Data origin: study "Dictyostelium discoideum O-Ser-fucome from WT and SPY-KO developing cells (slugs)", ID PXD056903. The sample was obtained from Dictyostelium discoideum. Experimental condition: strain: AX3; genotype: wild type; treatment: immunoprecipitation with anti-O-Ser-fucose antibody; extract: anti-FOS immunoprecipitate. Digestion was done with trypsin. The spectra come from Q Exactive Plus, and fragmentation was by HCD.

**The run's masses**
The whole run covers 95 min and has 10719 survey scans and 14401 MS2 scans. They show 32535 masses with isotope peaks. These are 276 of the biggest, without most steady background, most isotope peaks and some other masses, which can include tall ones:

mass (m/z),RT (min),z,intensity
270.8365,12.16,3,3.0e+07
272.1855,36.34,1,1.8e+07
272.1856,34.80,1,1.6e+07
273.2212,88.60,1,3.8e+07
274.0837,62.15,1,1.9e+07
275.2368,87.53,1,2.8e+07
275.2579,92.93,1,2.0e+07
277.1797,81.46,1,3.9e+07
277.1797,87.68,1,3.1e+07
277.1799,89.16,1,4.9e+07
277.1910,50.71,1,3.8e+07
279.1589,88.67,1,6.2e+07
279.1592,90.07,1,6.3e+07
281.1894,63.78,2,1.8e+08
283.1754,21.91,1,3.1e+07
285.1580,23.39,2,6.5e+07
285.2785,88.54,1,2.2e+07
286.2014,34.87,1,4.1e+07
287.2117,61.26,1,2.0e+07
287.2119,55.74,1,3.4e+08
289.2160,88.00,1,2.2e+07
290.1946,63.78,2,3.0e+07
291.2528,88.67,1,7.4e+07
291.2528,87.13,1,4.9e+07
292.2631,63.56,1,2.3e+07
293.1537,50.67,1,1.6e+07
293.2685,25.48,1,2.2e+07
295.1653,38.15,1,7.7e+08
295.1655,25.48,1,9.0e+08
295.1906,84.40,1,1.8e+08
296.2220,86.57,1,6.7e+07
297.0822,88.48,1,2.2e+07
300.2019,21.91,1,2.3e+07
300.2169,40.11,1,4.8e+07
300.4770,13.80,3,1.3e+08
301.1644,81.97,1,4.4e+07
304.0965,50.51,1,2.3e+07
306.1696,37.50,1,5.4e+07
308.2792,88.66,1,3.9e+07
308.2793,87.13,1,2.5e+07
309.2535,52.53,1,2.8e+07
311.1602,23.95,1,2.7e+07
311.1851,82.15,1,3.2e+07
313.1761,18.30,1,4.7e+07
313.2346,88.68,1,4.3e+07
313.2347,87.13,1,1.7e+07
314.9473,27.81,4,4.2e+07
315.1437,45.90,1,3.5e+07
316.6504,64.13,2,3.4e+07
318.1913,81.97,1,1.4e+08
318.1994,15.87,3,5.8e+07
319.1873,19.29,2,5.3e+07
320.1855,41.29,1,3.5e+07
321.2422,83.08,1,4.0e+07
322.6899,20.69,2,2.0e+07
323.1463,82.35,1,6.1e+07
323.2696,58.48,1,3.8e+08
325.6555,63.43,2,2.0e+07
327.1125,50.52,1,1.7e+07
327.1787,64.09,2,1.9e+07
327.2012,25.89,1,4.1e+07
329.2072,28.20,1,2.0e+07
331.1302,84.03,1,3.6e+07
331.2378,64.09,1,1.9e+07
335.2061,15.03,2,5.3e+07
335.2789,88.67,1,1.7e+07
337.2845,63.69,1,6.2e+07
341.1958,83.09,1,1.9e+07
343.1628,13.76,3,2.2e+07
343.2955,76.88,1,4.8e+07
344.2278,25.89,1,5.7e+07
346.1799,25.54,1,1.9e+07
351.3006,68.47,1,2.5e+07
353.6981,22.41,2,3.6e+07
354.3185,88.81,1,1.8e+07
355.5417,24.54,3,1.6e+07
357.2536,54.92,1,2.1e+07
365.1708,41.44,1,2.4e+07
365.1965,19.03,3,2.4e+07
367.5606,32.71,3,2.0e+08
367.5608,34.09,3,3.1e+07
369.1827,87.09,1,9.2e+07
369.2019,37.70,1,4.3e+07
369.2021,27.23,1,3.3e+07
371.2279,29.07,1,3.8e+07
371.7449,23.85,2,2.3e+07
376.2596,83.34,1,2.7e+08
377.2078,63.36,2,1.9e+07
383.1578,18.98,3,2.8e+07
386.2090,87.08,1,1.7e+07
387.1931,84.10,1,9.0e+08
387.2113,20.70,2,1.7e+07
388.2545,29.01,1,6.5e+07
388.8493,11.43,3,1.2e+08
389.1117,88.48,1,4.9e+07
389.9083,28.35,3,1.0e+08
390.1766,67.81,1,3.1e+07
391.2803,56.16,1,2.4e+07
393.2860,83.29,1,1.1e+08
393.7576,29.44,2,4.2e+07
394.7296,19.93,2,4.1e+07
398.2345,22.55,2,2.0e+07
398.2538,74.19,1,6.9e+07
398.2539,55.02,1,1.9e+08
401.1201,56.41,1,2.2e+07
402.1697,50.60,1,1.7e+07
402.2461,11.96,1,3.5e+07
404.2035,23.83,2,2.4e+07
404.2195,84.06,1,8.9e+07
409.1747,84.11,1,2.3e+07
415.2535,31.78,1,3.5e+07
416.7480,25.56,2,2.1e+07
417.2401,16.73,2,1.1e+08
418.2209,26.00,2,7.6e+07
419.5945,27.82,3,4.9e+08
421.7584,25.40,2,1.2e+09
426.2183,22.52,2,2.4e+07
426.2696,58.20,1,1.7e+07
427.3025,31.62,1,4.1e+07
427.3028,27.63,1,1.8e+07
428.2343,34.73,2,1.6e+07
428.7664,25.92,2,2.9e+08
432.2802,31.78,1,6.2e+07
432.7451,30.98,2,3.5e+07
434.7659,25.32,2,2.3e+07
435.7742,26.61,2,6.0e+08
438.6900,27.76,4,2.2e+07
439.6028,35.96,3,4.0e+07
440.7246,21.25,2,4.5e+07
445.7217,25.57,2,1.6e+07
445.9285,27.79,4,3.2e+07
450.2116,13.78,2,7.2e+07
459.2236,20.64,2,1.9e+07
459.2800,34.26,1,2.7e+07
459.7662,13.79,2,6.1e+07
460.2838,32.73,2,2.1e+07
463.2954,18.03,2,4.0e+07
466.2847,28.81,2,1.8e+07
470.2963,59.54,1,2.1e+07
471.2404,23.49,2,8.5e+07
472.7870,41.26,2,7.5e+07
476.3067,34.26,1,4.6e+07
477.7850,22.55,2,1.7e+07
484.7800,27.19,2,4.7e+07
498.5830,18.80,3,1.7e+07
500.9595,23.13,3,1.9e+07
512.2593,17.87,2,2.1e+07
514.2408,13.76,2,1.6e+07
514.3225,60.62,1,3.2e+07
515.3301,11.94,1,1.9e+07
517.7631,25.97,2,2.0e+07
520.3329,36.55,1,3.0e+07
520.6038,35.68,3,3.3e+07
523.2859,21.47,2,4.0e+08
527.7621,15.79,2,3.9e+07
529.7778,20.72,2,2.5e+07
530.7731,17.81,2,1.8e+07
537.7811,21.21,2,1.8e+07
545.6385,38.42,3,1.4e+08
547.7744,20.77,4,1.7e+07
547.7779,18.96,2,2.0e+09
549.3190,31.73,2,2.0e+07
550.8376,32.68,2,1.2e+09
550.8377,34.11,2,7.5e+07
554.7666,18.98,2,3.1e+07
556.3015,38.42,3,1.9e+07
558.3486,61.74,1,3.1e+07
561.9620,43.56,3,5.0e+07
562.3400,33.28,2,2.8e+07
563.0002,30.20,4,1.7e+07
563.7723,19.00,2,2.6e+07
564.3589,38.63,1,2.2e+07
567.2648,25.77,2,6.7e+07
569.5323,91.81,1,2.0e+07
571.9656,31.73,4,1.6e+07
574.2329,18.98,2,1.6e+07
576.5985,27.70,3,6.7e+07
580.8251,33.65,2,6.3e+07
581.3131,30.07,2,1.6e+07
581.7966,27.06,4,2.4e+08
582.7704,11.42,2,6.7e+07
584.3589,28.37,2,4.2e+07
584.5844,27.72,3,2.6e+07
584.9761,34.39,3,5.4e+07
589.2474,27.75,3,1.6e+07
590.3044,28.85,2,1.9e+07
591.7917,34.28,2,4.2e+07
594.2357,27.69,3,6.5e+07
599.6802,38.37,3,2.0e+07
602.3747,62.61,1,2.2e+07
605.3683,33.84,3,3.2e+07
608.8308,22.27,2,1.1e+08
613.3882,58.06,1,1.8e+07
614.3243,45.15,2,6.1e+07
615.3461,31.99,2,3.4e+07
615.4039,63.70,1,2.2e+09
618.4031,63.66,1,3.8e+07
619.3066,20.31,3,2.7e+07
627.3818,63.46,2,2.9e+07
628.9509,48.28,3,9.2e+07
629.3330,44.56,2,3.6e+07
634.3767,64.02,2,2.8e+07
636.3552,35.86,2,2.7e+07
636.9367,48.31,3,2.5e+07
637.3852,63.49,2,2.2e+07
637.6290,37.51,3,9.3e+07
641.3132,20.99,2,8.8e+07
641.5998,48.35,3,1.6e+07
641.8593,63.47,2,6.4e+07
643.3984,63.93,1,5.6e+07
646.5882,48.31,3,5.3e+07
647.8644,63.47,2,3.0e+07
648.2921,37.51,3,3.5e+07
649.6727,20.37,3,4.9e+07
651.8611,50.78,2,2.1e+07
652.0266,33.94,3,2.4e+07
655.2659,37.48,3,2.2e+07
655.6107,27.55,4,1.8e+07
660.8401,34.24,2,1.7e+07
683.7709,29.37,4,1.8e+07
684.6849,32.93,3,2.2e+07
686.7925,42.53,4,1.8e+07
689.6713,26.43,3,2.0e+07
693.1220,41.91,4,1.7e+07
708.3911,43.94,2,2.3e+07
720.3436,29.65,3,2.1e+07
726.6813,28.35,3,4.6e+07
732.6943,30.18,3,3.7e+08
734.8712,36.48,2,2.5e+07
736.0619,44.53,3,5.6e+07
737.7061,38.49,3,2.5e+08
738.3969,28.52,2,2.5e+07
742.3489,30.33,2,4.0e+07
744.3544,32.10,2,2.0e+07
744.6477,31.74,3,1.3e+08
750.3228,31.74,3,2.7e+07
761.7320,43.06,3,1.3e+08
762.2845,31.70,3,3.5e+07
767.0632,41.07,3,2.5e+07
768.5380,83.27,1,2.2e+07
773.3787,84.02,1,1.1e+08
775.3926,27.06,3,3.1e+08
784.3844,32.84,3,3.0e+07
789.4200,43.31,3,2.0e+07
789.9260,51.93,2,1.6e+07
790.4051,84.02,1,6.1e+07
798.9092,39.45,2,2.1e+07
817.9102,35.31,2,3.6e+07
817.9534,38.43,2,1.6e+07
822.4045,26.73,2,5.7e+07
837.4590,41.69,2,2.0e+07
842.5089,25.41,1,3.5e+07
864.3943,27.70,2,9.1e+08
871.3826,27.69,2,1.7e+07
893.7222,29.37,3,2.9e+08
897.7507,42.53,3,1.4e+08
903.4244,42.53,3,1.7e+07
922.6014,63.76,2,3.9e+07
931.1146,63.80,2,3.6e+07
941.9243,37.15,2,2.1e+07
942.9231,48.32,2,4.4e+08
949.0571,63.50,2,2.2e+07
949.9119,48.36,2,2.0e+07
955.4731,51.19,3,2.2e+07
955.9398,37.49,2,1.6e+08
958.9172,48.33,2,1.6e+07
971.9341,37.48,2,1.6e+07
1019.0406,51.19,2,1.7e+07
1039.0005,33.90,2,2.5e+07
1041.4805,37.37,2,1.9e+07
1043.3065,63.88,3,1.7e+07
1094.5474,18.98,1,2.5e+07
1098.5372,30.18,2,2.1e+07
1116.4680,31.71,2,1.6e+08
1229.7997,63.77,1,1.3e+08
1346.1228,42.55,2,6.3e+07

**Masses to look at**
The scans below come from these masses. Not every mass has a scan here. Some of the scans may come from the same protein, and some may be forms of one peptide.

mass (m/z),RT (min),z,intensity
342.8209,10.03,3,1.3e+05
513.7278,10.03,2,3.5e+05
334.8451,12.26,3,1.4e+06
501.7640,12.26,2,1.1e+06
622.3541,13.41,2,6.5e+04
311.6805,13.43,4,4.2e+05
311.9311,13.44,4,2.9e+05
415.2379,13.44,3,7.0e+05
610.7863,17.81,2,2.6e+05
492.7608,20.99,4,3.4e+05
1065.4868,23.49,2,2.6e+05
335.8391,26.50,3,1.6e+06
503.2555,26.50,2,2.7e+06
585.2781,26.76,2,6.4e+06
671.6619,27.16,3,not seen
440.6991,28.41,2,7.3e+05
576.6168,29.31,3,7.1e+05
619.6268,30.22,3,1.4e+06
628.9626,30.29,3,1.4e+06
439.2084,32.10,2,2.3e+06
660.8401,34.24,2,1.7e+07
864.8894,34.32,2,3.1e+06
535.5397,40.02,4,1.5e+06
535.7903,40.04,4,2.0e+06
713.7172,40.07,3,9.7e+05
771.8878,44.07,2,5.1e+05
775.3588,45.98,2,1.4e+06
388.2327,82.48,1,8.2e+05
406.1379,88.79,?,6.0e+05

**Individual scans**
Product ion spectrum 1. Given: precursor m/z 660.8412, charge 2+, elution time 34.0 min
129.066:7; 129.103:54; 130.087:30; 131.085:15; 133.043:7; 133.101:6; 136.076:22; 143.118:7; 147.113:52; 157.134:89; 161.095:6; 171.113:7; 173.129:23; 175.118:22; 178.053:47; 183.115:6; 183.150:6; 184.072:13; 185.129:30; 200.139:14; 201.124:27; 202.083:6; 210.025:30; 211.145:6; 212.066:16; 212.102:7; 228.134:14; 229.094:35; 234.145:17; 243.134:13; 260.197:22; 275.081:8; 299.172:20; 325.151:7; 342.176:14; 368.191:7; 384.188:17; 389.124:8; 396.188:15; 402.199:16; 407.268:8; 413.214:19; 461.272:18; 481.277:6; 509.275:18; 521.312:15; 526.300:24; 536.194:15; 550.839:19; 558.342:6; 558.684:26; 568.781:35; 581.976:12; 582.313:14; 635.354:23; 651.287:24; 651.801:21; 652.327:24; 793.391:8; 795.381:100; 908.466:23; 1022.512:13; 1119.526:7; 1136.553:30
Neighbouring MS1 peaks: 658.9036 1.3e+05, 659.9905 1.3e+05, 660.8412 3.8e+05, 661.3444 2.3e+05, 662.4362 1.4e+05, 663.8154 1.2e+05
Labelled peaks:
147.113 y1
260.197 y2
407.268 y3
521.312 y4
635.354 y5
795.381 y6
908.466 y7
1022.512 y8
1136.553 y9
568.781 y9(2+)
185.129 b2
299.172 b3
413.214 b4
526.300 b5
129.103 y1-H2O
130.087 y1-NH3
1119.526 y9-NH3
396.188 b4-NH3
509.275 b5-NH3
157.134 a2
652.327 prec-NH3(2+)
200.139 int IN-CO
228.134 int IN
229.094 int NN
275.081 int C[Carbamidomethyl]N
342.176 int INN
389.124 int C[Carbamidomethyl]NN
536.194 int C[Carbamidomethyl]NNF
133.043 imm C(cam)
Likeliest peptide: AINNIC[Carbamidomethyl]NNFLK
Probability correct: 99%
Also possible: -
Source protein: Calcium-binding protein A (cbpA, P42529)

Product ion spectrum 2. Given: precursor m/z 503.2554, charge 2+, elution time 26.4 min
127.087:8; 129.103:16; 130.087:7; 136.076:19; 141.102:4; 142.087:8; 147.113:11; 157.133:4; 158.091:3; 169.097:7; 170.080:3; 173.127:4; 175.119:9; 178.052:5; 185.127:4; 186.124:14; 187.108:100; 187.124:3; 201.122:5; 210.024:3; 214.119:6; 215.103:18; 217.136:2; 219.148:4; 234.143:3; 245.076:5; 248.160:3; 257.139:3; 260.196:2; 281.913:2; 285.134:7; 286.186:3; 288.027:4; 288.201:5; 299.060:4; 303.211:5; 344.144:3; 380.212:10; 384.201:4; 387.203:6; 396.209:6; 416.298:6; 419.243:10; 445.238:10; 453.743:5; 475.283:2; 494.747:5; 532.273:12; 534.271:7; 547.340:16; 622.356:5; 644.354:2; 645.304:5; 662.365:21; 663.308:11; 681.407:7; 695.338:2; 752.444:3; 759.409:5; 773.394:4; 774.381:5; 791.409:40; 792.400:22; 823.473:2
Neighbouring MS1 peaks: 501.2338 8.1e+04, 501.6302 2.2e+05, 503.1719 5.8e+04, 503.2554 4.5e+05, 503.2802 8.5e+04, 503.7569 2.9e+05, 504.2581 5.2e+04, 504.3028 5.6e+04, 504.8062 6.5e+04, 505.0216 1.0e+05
Labelled peaks:
147.113 y1
303.211 y2
416.298 y3
547.340 y4
662.365 y5
791.409 y6
396.209 y6(2+)
215.103 b2
344.144 b3
129.103 y1-H2O
130.087 y1-NH3
286.186 y2-NH3
644.354 y5-H2O
773.394 y6-H2O
774.381 y6-NH3
387.203 y6-H2O(2+)
187.108 a2
494.747 prec-NH3(2+)
245.076 int ED
Likeliest peptide: DVEDMLRK
Probability correct: 99%
Also possible: -
Source protein: Calcium-binding protein A (cbpA, P42529)

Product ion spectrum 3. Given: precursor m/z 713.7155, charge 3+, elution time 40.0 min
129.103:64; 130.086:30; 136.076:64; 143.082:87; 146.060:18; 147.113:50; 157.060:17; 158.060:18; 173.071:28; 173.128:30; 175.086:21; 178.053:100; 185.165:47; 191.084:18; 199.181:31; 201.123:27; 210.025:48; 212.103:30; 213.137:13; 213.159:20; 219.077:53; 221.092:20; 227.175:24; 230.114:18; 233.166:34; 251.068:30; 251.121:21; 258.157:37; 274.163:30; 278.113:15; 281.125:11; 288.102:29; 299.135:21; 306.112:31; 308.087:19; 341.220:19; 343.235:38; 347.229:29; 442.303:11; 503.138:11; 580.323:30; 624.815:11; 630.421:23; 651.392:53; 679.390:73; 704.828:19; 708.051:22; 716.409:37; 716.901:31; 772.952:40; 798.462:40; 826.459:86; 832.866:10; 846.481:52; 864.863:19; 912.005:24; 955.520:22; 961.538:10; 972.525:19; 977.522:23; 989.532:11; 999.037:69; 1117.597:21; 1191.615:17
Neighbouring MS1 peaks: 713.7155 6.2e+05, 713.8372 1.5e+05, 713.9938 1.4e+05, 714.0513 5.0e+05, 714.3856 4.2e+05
Labelled peaks:
147.113 y1
347.229 y3
630.421 y6
716.409 y13(2+)
772.952 y14(2+)
846.481 y15(2+)
912.005 y16(2+)
955.520 y17(2+)
999.037 y18(2+)
143.082 b2
230.114 b3
129.103 y1-H2O
130.086 y1-NH3
442.303 y4-H2O
212.103 b3-H2O
299.135 b4-H2O
288.102 int SSM-H2O
306.112 int SSM
Likeliest peptide: AASSMFISLDKDKDGIISIK
Probability correct: 90%
Also possible: -
Source protein: Calcium-binding protein A (cbpA, P42529)

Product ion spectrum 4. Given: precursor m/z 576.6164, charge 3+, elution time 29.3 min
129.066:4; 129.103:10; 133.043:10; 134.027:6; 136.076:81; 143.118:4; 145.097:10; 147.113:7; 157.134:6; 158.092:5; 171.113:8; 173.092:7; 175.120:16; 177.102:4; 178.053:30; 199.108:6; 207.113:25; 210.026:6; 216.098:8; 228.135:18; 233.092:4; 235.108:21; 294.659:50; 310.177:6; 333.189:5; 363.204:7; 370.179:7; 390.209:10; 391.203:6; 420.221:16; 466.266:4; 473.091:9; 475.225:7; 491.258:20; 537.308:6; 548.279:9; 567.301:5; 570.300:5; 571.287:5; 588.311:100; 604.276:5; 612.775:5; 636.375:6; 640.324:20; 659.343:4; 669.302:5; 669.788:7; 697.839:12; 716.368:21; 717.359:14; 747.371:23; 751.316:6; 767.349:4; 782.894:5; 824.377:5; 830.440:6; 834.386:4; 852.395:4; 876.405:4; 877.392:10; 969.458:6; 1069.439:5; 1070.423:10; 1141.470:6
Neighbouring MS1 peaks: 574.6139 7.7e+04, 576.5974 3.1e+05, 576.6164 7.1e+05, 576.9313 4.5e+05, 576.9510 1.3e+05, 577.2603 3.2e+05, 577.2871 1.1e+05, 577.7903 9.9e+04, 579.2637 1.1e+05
Labelled peaks:
475.225 y4
604.276 y5
717.359 y6
830.440 y7
640.324 y11(2+)
697.839 y12(2+)
747.371 y13(2+)
782.894 y14(2+)
235.108 b2
207.113 a2
136.076 imm Y
Likeliest peptide: YAVDPTNHLLENGRE
Probability correct: 99%
Also possible: -
Source protein: NADH dehydrogenase [ubiquinone] 1 beta subcomplex subunit 9 (ndufb9, Q54NR3)
Probably mixed in: GGLYGGPSYC[Carbamidomethyl]GAPTSQR, charge 3, m/z 576.60; its peaks: y1 175.120, b3 228.135, y3 390.209, y4 491.258, y5 588.311, y7 716.368, b9 852.395, y8 876.405, b11 1069.439

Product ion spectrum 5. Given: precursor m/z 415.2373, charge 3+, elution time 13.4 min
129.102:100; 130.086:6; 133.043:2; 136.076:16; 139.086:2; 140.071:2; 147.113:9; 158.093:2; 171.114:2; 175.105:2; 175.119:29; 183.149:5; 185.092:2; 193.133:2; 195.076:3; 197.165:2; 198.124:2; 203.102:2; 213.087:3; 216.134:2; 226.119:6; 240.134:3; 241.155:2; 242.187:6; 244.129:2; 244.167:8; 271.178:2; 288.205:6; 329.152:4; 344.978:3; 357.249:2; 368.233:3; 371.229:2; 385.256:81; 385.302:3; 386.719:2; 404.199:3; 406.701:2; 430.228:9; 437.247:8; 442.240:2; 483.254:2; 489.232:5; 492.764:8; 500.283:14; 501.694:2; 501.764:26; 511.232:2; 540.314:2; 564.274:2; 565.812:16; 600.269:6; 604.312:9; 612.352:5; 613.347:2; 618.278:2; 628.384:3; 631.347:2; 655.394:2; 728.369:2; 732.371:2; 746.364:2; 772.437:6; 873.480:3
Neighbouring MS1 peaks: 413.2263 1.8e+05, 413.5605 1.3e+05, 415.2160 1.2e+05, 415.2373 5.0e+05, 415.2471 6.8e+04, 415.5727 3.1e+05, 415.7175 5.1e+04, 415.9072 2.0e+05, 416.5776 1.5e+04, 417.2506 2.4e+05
Labelled peaks:
175.119 y1
288.205 y2
385.256 y3
193.133 y3(2+)
500.283 y4
628.384 y5
772.437 y7
386.719 y7(2+)
873.480 y8
437.247 y8(2+)
501.764 y9(2+)
565.812 y10(2+)
242.187 b2
371.229 b3
430.228 b8(2+)
158.093 y1-NH3
271.178 y2-NH3
368.233 y3-NH3
483.254 y4-NH3
492.764 y9-H2O(2+)
185.092 int DP-CO
198.124 int SK-H2O
213.087 int DP
216.134 int SK
244.129 int KD
Likeliest peptide: LKETGSKDPLR
Probability correct: 99%
Also possible: -
Source protein: Calcium-binding protein A (cbpA, P42529)

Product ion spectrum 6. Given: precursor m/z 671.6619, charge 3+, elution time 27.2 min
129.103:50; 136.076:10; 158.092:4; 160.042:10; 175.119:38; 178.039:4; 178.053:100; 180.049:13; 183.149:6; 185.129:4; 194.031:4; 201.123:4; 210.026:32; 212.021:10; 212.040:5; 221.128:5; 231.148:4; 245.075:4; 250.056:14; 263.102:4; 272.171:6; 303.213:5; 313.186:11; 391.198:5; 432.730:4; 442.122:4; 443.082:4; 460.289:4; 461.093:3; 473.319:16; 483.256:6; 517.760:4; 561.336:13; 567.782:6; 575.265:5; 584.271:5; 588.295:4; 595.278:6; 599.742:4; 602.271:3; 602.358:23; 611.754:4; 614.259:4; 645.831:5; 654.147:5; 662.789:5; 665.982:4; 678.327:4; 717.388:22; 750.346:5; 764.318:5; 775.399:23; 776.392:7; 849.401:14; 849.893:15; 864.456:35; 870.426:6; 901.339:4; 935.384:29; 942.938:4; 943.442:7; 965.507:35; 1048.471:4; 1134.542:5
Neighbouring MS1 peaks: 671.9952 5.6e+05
Labelled peaks:
175.119 y1
303.213 y2
473.319 y4
602.358 y5
717.388 y6
864.456 y7
432.730 y7(2+)
965.507 y8
483.256 y8(2+)
942.938 y17(2+)
391.198 b3
764.318 b7
935.384 b9
1048.471 b10
575.265 b11(2+)
158.092 y1-NH3
665.982 prec-NH3(3+)
943.442 y17(2+) isotope
Likeliest peptide: KFDSNGDGNITFDEAVKR
Probability correct: 99%
Also possible: -
Source protein: Calcium-binding protein A (cbpA, P42529)

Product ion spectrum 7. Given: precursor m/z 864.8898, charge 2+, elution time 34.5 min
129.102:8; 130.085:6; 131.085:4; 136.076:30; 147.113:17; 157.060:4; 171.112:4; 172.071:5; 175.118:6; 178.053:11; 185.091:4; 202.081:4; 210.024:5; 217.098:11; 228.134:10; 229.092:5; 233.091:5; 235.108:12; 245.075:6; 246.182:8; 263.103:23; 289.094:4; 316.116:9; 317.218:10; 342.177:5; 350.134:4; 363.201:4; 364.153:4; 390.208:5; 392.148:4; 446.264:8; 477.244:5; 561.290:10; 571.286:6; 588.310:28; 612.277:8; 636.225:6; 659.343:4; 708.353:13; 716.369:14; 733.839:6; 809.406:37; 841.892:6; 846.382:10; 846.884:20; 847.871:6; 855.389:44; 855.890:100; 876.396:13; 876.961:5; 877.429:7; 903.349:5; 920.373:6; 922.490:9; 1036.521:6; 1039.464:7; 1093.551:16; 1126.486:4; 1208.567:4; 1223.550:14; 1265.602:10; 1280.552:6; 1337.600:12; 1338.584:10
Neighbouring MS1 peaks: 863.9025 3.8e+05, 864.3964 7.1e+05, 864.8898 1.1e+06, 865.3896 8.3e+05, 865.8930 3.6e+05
Labelled peaks:
147.113 y1
246.182 y2
317.218 y3
446.264 y4
561.290 y5
708.353 y6
809.406 y7
922.490 y8
1036.521 y9
1093.551 y10
1208.567 y11
1265.602 y12
733.839 y14(2+)
263.103 b2
350.134 b3
636.225 b6
920.373 b9
129.102 y1-H2O
130.085 y1-NH3
903.349 b9-NH3
235.108 a2
855.890 prec-H2O(2+)
171.112 int AV
172.071 int NG
202.081 int SN
245.075 int DE
316.116 int DEA
364.153 int TFD
392.148 int FDE
Likeliest peptide: FDSNGDGNITFDEAVK
Probability correct: 99%
Also possible: -
Source protein: Calcium-binding protein A (cbpA, P42529)
Probably mixed in: GGLYGGPSYC[Carbamidomethyl]GAPTSQR, charge 2, m/z 864.39; its peaks: y1 175.118, b3 228.134, y3 390.208, y5 588.310, y6 659.343, y7 716.369, y8 876.396, y9 1039.464, y10 1126.486, y11 1223.550, b14 1338.584

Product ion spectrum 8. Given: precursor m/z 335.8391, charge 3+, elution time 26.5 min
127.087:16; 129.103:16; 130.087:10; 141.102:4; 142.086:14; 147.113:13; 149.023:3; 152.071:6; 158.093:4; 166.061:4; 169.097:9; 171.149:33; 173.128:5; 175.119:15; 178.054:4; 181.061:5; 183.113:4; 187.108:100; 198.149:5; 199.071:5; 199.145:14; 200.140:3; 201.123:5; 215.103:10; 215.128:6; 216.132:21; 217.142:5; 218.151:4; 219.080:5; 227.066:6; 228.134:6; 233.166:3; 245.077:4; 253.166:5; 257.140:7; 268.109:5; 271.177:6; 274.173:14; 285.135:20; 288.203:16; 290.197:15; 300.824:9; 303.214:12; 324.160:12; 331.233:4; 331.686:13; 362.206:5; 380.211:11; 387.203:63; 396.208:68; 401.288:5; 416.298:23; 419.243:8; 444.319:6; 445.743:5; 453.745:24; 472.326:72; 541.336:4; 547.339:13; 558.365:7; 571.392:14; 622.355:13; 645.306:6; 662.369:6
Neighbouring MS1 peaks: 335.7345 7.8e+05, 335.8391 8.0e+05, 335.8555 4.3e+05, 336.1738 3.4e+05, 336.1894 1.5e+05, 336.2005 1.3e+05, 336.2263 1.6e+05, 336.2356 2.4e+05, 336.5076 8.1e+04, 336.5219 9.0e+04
The same neutral mass as scan 2, at another charge and at about the same time. Recurring here: that scan's b2, y1, y2, y3, y4, y5 and y6(2+).
Labelled peaks:
147.113 y1
303.214 y2
416.298 y3
547.339 y4
274.173 y4(2+)
662.369 y5
331.686 y5(2+)
396.208 y6(2+)
445.743 y7(2+)
215.103 b2
129.103 y1-H2O
130.087 y1-NH3
200.140 y3-NH3(2+)
387.203 y6-H2O(2+)
187.108 a2
227.066 int ED-H2O
245.077 int ED
Likeliest peptide: DVEDMLRK
Probability correct: 99%
Also possible: -
Source protein: Calcium-binding protein A (cbpA, P42529)

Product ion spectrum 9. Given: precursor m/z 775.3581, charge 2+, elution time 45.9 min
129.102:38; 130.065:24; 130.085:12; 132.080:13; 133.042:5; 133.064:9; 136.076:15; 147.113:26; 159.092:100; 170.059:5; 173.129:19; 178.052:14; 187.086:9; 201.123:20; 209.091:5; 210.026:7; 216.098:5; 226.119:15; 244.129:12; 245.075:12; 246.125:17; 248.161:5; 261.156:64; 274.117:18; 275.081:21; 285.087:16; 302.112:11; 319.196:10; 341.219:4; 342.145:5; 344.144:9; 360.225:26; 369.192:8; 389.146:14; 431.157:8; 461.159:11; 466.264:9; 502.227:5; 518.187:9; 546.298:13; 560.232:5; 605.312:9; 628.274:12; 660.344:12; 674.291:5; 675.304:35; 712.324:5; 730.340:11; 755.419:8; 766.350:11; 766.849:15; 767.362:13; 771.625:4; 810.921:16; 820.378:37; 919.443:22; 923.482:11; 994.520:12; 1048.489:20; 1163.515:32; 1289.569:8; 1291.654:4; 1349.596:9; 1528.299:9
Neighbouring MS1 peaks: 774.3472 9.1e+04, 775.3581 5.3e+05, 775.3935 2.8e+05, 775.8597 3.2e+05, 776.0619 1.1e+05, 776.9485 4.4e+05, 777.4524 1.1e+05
Labelled peaks:
147.113 y1
261.156 y2
360.225 y3
546.298 y4
660.344 y5
820.378 y6
919.443 y7
1048.489 y8
1163.515 y9
1349.596 y10
675.304 y10(2+)
201.123 b2
502.227 b4
730.340 b6
1289.569 b10
129.102 y1-H2O
130.085 y1-NH3
244.129 y2-NH3
369.192 b3-H2O
712.324 b6-H2O
173.129 a2
766.350 prec-H2O(2+)
766.849 prec-NH3(2+)
245.075 int DE
246.125 int SW-CO
274.117 int SW
275.081 int C[Carbamidomethyl]N
302.112 int WD
344.144 int DEV
389.146 int SWD
431.157 int WDE
461.159 int C[Carbamidomethyl]NW
518.187 int SWDE
560.232 int VC[Carbamidomethyl]NW
133.042 imm C(cam)
159.092 imm W
Likeliest peptide: ISWDEVC[Carbamidomethyl]NWVNK
Probability correct: 99%
Also possible: -
Source protein: Calcium-binding protein A (cbpA, P42529)

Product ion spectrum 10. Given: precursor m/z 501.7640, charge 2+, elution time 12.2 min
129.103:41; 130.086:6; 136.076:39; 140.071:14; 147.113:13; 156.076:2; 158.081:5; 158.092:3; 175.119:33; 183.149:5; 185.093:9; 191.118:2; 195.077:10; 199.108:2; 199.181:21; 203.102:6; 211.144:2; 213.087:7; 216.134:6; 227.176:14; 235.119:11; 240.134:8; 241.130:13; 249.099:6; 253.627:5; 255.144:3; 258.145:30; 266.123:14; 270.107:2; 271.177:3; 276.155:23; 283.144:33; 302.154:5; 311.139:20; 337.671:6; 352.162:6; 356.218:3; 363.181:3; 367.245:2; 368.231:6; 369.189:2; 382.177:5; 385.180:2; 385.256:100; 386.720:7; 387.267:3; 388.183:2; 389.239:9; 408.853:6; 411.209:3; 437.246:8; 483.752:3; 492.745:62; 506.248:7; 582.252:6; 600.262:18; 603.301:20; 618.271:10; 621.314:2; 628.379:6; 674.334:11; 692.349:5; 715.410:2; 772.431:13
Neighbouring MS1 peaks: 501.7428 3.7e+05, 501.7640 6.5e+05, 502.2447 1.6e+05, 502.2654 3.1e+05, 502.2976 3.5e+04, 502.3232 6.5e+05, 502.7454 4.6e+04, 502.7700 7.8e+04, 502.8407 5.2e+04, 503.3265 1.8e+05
Against scan 5, this peptide measures about 241.18 Da lighter. Shared peaks include that scan's y1, y3, y5, y7, y7(2+) and y8(2+).
Labelled peaks:
175.119 y1
385.256 y3
628.379 y5
715.410 y6
772.431 y7
386.720 y7(2+)
437.246 y8(2+)
618.271 b6
158.092 y1-NH3
271.177 y2-NH3
367.245 y3-H2O
368.231 y3-NH3
213.087 b2-H2O
270.107 b3-H2O
600.262 b6-H2O
203.102 a2
388.183 int GSKD
Likeliest peptide: ETGSKDPLR
Probability correct: 99%
Also possible: -
Source protein: Calcium-binding protein A (cbpA, P42529)

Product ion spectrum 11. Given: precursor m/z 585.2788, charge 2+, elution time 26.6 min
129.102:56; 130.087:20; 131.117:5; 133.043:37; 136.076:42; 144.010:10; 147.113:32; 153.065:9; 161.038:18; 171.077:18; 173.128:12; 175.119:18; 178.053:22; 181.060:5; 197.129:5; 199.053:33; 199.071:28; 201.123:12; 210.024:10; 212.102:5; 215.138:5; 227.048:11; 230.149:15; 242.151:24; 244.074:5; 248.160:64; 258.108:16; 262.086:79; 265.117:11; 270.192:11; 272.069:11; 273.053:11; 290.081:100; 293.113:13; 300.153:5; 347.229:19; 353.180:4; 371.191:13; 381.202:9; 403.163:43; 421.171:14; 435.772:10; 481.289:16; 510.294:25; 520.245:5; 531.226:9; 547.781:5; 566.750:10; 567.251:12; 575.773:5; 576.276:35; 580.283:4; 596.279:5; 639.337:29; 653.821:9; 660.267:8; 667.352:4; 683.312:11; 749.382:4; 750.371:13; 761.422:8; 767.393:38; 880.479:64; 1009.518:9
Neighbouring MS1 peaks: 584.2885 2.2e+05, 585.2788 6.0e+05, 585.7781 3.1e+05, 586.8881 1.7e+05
Labelled peaks:
147.113 y1
248.160 y2
347.229 y3
510.294 y4
639.337 y5
767.393 y6
880.479 y7
1009.518 y8
290.081 b2
403.163 b3
531.226 b4
660.267 b5
129.102 y1-H2O
130.087 y1-NH3
230.149 y2-H2O
749.382 y6-H2O
750.371 y6-NH3
272.069 b2-H2O
133.043 a1
262.086 a2
576.276 prec-H2O(2+)
173.128 int VT-CO
201.123 int VT
242.151 int LQ
258.108 int QE
265.117 int EY-CO
293.113 int EY
353.180 int ELQ-H2O
371.191 int ELQ
421.171 int QEY
136.076 imm Y
Likeliest peptide: C[Carbamidomethyl]ELQEYVTK
Probability correct: 99%
Also possible: -
Source protein: Calcium-binding protein A (cbpA, P42529)

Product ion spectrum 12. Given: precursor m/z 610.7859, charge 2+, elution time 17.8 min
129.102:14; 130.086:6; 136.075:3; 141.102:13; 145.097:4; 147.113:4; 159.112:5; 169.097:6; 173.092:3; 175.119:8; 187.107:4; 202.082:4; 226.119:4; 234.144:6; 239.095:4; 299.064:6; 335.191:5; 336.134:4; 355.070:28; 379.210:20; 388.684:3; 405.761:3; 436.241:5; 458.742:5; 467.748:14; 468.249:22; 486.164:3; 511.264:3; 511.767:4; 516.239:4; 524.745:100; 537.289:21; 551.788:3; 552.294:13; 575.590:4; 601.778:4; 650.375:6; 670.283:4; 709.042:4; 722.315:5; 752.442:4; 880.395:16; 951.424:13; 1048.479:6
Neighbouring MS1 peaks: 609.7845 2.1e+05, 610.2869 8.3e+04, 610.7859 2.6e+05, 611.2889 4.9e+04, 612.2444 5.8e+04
Labelled peaks:
175.119 y1
379.210 y3
722.315 y6
880.395 y8
951.424 y9
1048.479 y10
524.745 y10(2+)
173.092 b2
516.239 y10-NH3(2+)
145.097 a2
601.778 prec-H2O(2+)
141.102 int AP-CO
169.097 int AP
226.119 int PAG
Likeliest peptide: TAPAGTNNDGFR
Probability correct: 95%
Also possible: -
Source protein: Uncharacterized protein (DDB_G0268264, Q55GV2)

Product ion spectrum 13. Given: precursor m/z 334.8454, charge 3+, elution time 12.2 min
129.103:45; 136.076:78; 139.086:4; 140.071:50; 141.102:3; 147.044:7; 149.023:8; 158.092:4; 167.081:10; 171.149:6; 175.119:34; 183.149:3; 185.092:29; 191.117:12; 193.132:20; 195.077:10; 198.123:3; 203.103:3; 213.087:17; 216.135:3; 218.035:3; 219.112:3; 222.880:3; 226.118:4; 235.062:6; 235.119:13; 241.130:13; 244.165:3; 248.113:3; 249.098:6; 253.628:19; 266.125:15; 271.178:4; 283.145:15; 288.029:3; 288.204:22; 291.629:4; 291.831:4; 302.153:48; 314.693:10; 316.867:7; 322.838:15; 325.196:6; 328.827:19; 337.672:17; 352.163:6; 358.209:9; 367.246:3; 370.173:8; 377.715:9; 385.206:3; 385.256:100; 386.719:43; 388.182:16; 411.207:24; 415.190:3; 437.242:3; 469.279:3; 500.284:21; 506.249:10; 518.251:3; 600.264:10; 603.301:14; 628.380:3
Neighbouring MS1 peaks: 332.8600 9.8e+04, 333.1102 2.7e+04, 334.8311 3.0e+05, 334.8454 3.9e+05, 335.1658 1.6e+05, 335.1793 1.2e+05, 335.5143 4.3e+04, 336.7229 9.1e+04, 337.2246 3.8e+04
The same neutral mass as scan 10, at another charge and at about the same time. Recurring here: that scan's y1, y3, y5, y7(2+) and y8(2+).
Labelled peaks:
175.119 y1
288.204 y2
385.256 y3
193.132 y3(2+)
500.284 y4
628.380 y5
314.693 y5(2+)
358.209 y6(2+)
386.719 y7(2+)
437.242 y8(2+)
291.831 y8(3+)
158.092 y1-NH3
271.178 y2-NH3
367.246 y3-H2O
377.715 y7-H2O(2+)
213.087 b2-H2O
600.264 b6-H2O
203.103 a2
388.182 int GSKD
Likeliest peptide: ETGSKDPLR
Probability correct: 99%
Also possible: -
Source protein: Calcium-binding protein A (cbpA, P42529)

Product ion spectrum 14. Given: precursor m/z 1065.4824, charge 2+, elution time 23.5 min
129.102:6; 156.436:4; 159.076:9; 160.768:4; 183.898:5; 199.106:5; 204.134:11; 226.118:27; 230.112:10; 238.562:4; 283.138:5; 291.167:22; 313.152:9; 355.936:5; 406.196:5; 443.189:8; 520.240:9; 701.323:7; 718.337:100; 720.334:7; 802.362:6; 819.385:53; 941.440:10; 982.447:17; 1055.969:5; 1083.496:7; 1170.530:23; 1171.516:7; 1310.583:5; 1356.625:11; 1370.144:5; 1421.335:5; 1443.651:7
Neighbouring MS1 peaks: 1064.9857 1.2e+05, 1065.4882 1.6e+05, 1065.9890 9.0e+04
Labelled peaks:
204.134 y2
291.167 y3
406.196 y4
520.240 y5
718.337 y7
819.385 y8
982.447 y9
1083.496 y10
1170.530 y11
1356.625 y13
1443.651 y14
159.076 b2
230.112 b3
1310.583 b14
129.102 y1-H2O
802.362 y8-NH3
443.189 b6-H2O
941.440 b11-H2O
1055.969 prec-H2O(2+)
199.106 int TP
226.118 int PQ
283.138 int GPQ
313.152 int PQS
Likeliest peptide: TGASSGPQSSVSTYTPTNDSGK picked at isotope +1
Probability correct: 98%
Also possible: -
Source protein: Uncharacterized protein (DDB_G0268264, Q55GV2)

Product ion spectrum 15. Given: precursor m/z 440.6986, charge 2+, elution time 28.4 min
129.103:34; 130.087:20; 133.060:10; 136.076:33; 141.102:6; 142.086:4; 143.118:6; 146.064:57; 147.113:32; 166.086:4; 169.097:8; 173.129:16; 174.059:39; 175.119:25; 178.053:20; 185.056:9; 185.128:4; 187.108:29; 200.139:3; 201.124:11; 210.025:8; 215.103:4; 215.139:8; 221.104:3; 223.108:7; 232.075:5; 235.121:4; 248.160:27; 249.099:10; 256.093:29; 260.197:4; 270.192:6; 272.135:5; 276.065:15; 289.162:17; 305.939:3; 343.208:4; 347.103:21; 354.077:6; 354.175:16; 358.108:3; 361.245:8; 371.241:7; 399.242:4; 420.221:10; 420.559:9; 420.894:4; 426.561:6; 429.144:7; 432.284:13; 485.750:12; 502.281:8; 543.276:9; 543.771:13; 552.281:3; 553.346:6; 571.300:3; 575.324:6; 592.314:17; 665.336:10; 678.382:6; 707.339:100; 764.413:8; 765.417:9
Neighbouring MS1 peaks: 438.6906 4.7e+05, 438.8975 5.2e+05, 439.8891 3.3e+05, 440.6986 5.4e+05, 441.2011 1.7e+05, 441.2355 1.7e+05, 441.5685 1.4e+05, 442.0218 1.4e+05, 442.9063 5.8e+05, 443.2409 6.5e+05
Labelled peaks:
147.113 y1
248.160 y2
361.245 y3
432.284 y4
592.314 y5
707.339 y6
354.175 y6(2+)
174.059 b1
129.103 y1-H2O
130.087 y1-NH3
146.064 a1
347.103 int DC[Carbamidomethyl]A
Likeliest peptide: [Acetyl]-MDC[Carbamidomethyl]AITK
Probability correct: 99%
Also possible: -
Source protein: Calcium-binding protein A (cbpA, P42529)

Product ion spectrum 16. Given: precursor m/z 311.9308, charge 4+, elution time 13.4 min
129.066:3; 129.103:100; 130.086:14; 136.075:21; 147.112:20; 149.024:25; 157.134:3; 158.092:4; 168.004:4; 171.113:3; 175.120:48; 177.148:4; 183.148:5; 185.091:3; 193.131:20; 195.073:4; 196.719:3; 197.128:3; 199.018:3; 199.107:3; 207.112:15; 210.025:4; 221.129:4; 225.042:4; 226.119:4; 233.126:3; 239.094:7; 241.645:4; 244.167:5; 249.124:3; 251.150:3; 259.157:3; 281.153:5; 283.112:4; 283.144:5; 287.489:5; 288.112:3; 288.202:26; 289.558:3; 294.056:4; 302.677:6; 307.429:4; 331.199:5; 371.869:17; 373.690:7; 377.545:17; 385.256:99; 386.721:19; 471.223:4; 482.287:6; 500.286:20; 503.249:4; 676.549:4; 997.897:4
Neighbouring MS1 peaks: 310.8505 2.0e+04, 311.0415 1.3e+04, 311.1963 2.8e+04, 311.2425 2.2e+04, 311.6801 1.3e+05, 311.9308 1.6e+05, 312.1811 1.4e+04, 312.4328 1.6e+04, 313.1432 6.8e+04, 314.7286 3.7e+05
Labelled peaks:
175.120 y1
288.202 y2
385.256 y3
193.131 y3(2+)
500.286 y4
386.721 y7(2+)
377.545 y10(3+)
158.092 y1-NH3
307.429 prec-NH3(4+)
Likeliest peptide: LKETGSKDPLR picked at isotope +1
Probability correct: 99%
Also possible: -
Source protein: Calcium-binding protein A (cbpA, P42529)

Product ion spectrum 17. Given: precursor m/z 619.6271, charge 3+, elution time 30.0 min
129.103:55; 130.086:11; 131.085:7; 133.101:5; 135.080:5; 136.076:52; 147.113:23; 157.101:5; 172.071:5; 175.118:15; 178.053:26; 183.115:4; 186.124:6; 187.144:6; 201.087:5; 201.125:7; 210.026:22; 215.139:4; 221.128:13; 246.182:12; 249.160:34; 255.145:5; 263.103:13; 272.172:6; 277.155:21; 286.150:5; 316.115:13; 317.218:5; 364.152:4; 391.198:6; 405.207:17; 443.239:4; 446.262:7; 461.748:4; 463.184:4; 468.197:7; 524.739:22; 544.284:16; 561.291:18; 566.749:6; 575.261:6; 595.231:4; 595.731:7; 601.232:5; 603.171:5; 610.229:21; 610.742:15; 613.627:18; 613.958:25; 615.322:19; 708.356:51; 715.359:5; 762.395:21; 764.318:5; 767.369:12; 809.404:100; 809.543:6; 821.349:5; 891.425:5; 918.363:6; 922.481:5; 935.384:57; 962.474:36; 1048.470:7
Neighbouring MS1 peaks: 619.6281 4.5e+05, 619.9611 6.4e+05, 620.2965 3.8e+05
Relative to scan 7, the neutral mass is about 128.09 Da heavier. Recurring here: scan 7's y1, y2, y3, y4, y5, y6, y7 and y8. Moved by the same mass: scan 7's b2 to 391.198 (b3 here), b6 to 764.318 (b7 here), b9 to 1048.470 (b10 here).
Labelled peaks:
147.113 y1
246.182 y2
317.218 y3
446.262 y4
561.291 y5
708.356 y6
809.404 y7
405.207 y7(2+)
922.481 y8
461.748 y8(2+)
391.198 b3
764.318 b7
821.349 b8
935.384 b9
468.197 b9(2+)
1048.470 b10
524.739 b10(2+)
575.261 b11(2+)
129.103 y1-H2O
130.086 y1-NH3
918.363 b9-NH3
566.749 b11-NH3(2+)
613.627 prec-H2O(3+)
613.958 prec-NH3(3+)
172.071 int NG
187.144 int IT-CO
201.087 int EA
215.139 int IT
263.103 int FD
316.115 int DEA
364.152 int TFD
463.184 int FDEA
Likeliest peptide: KFDSNGDGNITFDEAVK
Probability correct: 99%
Also possible: -
Source protein: Calcium-binding protein A (cbpA, P42529)
Probably mixed in: YLAEFATGNPR, charge 2, m/z 619.81; its peaks: y1 175.118, y2 272.172, b2 277.155, y4 443.239, y5 544.284, y6 615.322, y7 762.395, y9 962.474

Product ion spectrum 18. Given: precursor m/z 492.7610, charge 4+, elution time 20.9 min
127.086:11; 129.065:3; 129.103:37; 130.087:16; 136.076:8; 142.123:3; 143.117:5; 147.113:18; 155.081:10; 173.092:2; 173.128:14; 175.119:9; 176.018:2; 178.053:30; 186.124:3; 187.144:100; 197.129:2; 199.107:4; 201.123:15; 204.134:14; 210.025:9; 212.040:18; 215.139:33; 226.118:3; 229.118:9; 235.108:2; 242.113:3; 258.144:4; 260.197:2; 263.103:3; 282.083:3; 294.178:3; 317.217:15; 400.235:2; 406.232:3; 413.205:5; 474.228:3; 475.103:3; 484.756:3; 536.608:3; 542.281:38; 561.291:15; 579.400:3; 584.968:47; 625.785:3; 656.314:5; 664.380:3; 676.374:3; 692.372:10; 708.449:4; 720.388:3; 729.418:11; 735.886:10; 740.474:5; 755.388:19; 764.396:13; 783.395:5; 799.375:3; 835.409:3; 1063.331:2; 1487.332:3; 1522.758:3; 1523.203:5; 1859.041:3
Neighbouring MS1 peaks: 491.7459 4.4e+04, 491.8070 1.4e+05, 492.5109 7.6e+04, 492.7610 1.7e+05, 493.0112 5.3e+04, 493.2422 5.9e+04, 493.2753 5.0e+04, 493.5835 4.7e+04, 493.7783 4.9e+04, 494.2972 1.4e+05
Labelled peaks:
147.113 y1
204.134 y2
317.217 y3
729.418 y7
692.372 y13(2+)
735.886 y14(2+)
764.396 y15(2+)
542.281 y16(3+)
561.291 y17(3+)
584.968 y18(3+)
215.139 b2
129.103 y1-H2O
130.087 y1-NH3
186.124 y2-H2O
755.388 y15-H2O(2+)
197.129 b2-H2O
187.144 a2
127.086 int GP-CO
129.065 int AG
155.081 int GP
173.128 int TV-CO
199.107 int PT
201.123 int TV
226.118 int AGP
229.118 int DI
242.113 int PGS
413.205 int PTVD
Likeliest peptide: TLAGPGSSTSNHKPTVDIGK picked at isotope +1
Probability correct: 99%
Also possible: -
Source protein: Uncharacterized protein (DDB_G0268264, Q55GV2)

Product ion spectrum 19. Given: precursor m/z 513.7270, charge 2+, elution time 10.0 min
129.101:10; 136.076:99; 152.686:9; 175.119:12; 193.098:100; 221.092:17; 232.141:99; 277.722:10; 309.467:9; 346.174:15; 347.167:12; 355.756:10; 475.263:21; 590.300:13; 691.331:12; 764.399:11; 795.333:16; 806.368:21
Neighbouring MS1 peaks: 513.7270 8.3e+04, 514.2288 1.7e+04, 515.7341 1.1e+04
Labelled peaks:
175.119 y1
232.141 y2
347.167 y3
475.263 y4
691.331 y6
346.174 y6(2+)
806.368 y7
221.092 b2
193.098 a2
136.076 imm Y
Likeliest peptide: GYDTDKDGR
Probability correct: 99%
Also possible: -
Source protein: Calcium-binding protein A (cbpA, P42529)

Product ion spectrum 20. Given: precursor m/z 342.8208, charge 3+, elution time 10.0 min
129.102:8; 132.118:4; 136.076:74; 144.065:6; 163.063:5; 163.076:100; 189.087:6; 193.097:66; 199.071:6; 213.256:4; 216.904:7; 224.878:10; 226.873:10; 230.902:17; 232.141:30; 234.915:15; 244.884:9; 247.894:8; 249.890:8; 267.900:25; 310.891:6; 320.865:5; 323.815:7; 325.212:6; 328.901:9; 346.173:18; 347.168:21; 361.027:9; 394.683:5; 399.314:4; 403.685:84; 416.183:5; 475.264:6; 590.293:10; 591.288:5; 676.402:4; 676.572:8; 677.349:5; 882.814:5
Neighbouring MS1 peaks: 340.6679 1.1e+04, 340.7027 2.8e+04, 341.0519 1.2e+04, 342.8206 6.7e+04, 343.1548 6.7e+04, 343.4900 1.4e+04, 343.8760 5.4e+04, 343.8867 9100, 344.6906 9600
Same neutral mass as scan 19, at another charge and at about the same time. The peaks in common include scan 19's y2, y3, y4 and y6(2+).
Labelled peaks:
232.141 y2
347.168 y3
475.264 y4
590.293 y5
346.173 y6(2+)
403.685 y7(2+)
323.815 y8(3+)
394.683 y7-H2O(2+)
193.097 a2
136.076 imm Y
Likeliest peptide: GYDTDKDGR
Probability correct: 99%
Also possible: -
Source protein: Calcium-binding protein A (cbpA, P42529)

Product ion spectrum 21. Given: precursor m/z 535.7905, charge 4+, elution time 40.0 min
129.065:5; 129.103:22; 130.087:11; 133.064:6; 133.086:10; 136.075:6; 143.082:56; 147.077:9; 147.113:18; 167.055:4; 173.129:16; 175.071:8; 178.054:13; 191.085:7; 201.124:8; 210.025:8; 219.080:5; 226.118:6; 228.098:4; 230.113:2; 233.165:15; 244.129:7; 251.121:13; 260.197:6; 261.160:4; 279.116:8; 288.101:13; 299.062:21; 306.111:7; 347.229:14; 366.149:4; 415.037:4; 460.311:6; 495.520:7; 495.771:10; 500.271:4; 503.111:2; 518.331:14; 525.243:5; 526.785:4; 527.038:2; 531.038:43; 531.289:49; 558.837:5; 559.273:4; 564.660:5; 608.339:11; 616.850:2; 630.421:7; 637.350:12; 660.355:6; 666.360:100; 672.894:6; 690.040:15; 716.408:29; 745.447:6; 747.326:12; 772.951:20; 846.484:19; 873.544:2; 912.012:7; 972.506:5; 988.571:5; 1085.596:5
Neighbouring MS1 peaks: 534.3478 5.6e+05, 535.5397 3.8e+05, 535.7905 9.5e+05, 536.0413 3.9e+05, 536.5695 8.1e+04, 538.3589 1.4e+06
Labelled peaks:
147.113 y1
260.197 y2
347.229 y3
460.311 y4
630.421 y6
745.447 y7
873.544 y8
988.571 y9
558.837 y10(2+)
672.894 y12(2+)
716.408 y13(2+)
772.951 y14(2+)
846.484 y15(2+)
564.660 y15(3+)
912.012 y16(2+)
608.339 y16(3+)
637.350 y17(3+)
666.360 y18(3+)
690.040 y19(3+)
143.082 b2
230.113 b3
129.103 y1-H2O
130.087 y1-NH3
531.038 prec-H2O(4+)
531.289 prec-NH3(4+)
147.077 int SS-CO
173.129 int IS-CO
175.071 int SS
191.085 int SM-CO
201.124 int IS
219.080 int SM
233.165 int FI-CO
244.129 int DK
251.121 int MF-CO
261.160 int FI
279.116 int MF
288.101 int SSM-H2O
306.111 int SSM
366.149 int SMF
Likeliest peptide: AASSMFISLDKDKDGIISIK picked at isotope +1
Probability correct: 99%
Also possible: -
Source protein: Calcium-binding protein A (cbpA, P42529)

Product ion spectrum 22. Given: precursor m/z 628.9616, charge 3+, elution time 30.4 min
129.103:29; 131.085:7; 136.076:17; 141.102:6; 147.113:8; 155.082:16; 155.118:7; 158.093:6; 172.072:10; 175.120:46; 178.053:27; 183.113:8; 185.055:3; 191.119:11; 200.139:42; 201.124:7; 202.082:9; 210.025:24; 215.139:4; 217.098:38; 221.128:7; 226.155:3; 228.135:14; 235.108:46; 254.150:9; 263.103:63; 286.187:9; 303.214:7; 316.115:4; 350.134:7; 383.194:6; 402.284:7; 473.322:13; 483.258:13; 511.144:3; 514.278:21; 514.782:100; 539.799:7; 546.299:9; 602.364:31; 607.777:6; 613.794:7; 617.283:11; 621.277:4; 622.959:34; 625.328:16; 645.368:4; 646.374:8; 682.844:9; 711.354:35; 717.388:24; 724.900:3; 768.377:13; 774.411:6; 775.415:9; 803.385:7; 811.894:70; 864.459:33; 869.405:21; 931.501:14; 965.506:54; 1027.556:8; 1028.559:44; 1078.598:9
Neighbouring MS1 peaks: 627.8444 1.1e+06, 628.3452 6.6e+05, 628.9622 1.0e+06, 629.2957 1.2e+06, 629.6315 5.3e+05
Compared with scan 6, the neutral mass is about 128.10 Da lighter. Shared peaks include that scan's y1, y2, y4, y5, y6, y7, y8 and y8(2+). Shifted by that mass: that scan's b3 to 263.103 (b2 here).
Labelled peaks:
175.120 y1
303.214 y2
402.284 y3
473.322 y4
602.364 y5
717.388 y6
864.459 y7
965.506 y8
483.258 y8(2+)
1078.598 y9
539.799 y9(2+)
625.328 y11(2+)
682.844 y12(2+)
711.354 y13(2+)
768.377 y14(2+)
811.894 y15(2+)
869.405 y16(2+)
263.103 b2
350.134 b3
158.093 y1-NH3
286.187 y2-NH3
803.385 y15-NH3(2+)
235.108 a2
622.959 prec-H2O(3+)
172.072 int NG
200.139 int NI-CO
202.082 int SN
215.139 int IT
228.135 int NI
316.115 int DEA
Likeliest peptide: FDSNGDGNITFDEAVKR
Probability correct: 99%
Also possible: -
Source protein: Calcium-binding protein A (cbpA, P42529)

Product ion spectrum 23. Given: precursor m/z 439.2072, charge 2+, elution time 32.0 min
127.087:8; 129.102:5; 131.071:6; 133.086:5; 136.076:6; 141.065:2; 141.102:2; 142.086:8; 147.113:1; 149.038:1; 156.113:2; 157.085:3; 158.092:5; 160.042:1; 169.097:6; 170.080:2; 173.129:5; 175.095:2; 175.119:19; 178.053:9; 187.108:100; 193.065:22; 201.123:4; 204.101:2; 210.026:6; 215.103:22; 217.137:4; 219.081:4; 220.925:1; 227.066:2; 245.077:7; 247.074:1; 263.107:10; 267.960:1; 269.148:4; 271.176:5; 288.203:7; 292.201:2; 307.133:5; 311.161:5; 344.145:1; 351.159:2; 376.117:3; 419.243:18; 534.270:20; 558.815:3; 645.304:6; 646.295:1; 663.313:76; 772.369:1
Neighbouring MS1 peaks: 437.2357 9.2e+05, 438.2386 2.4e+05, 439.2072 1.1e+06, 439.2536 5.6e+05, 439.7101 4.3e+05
Relative to scan 8, this peptide measures about 128.10 Da lighter. Shared peaks include that scan's b2. Shifted by that mass: scan 8's y2 to 175.119 (y1 here), y3 to 288.203 (y2 here), y4 to 419.243 (y3 here), y5 to 534.270 (y4 here).
Labelled peaks:
175.119 y1
288.203 y2
419.243 y3
534.270 y4
663.313 y5
215.103 b2
344.145 b3
158.092 y1-NH3
271.176 y2-NH3
645.304 y5-H2O
187.108 a2
219.081 int DM-CO
227.066 int ED-H2O
245.077 int ED
247.074 int DM
376.117 int EDM
Likeliest peptide: DVEDMLR
Probability correct: 99%
Also possible: -
Source protein: Calcium-binding protein A (cbpA, P42529)

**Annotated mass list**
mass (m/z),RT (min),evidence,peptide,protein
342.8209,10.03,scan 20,GYDTDKDGR,cbpA
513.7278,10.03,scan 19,GYDTDKDGR,cbpA
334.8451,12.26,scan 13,ETGSKDPLR,cbpA
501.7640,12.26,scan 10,ETGSKDPLR,cbpA
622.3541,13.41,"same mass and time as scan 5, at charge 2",LKETGSKDPLR,cbpA
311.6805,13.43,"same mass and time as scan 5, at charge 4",LKETGSKDPLR,cbpA
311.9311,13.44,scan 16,LKETGSKDPLR picked at isotope +1,cbpA
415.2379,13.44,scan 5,LKETGSKDPLR,cbpA
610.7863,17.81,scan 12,TAPAGTNNDGFR,Uncharacterized protein (Q55GV2)
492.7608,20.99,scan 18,TLAGPGSSTSNHKPTVDIGK picked at isotope +1,Uncharacterized protein (Q55GV2)
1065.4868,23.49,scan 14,TGASSGPQSSVSTYTPTNDSGK picked at isotope +1,Uncharacterized protein (Q55GV2)
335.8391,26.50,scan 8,DVEDMLRK,cbpA
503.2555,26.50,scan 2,DVEDMLRK,cbpA
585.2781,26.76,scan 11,C[Carbamidomethyl]ELQEYVTK,cbpA
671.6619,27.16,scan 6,KFDSNGDGNITFDEAVKR,cbpA
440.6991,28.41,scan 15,[Acetyl]-MDC[Carbamidomethyl]AITK,cbpA
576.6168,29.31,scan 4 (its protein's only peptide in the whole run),YAVDPTNHLLENGRE,ndufb9 (rests on one peptide)
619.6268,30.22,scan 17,KFDSNGDGNITFDEAVK,cbpA
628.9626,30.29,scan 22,FDSNGDGNITFDEAVKR,cbpA
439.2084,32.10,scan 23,DVEDMLR,cbpA
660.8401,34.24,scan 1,AINNIC[Carbamidomethyl]NNFLK,cbpA
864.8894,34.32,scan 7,FDSNGDGNITFDEAVK,cbpA
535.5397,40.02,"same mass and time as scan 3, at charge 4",AASSMFISLDKDKDGIISIK,cbpA
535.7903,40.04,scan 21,AASSMFISLDKDKDGIISIK picked at isotope +1,cbpA
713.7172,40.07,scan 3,AASSMFISLDKDKDGIISIK,cbpA
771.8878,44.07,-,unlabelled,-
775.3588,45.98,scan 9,ISWDEVC[Carbamidomethyl]NWVNK,cbpA
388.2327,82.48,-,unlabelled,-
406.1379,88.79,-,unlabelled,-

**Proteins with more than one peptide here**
- Scans 1, 2, 3, 5, 6, 7, 8, 9, 10, 11, 13, 15, 16, 17, 19, 20, 21, 22 and 23: 14 peptides of Calcium-binding protein A (cbpA, P42529). These scans cover residues 1-63, 80-111 and 141-149 of its 156 residues.
- Scans 12, 14 and 18: 3 peptides of Uncharacterized protein (DDB_G0268264, Q55GV2). These scans cover residues 4-35 and 107-128 of its 184 residues.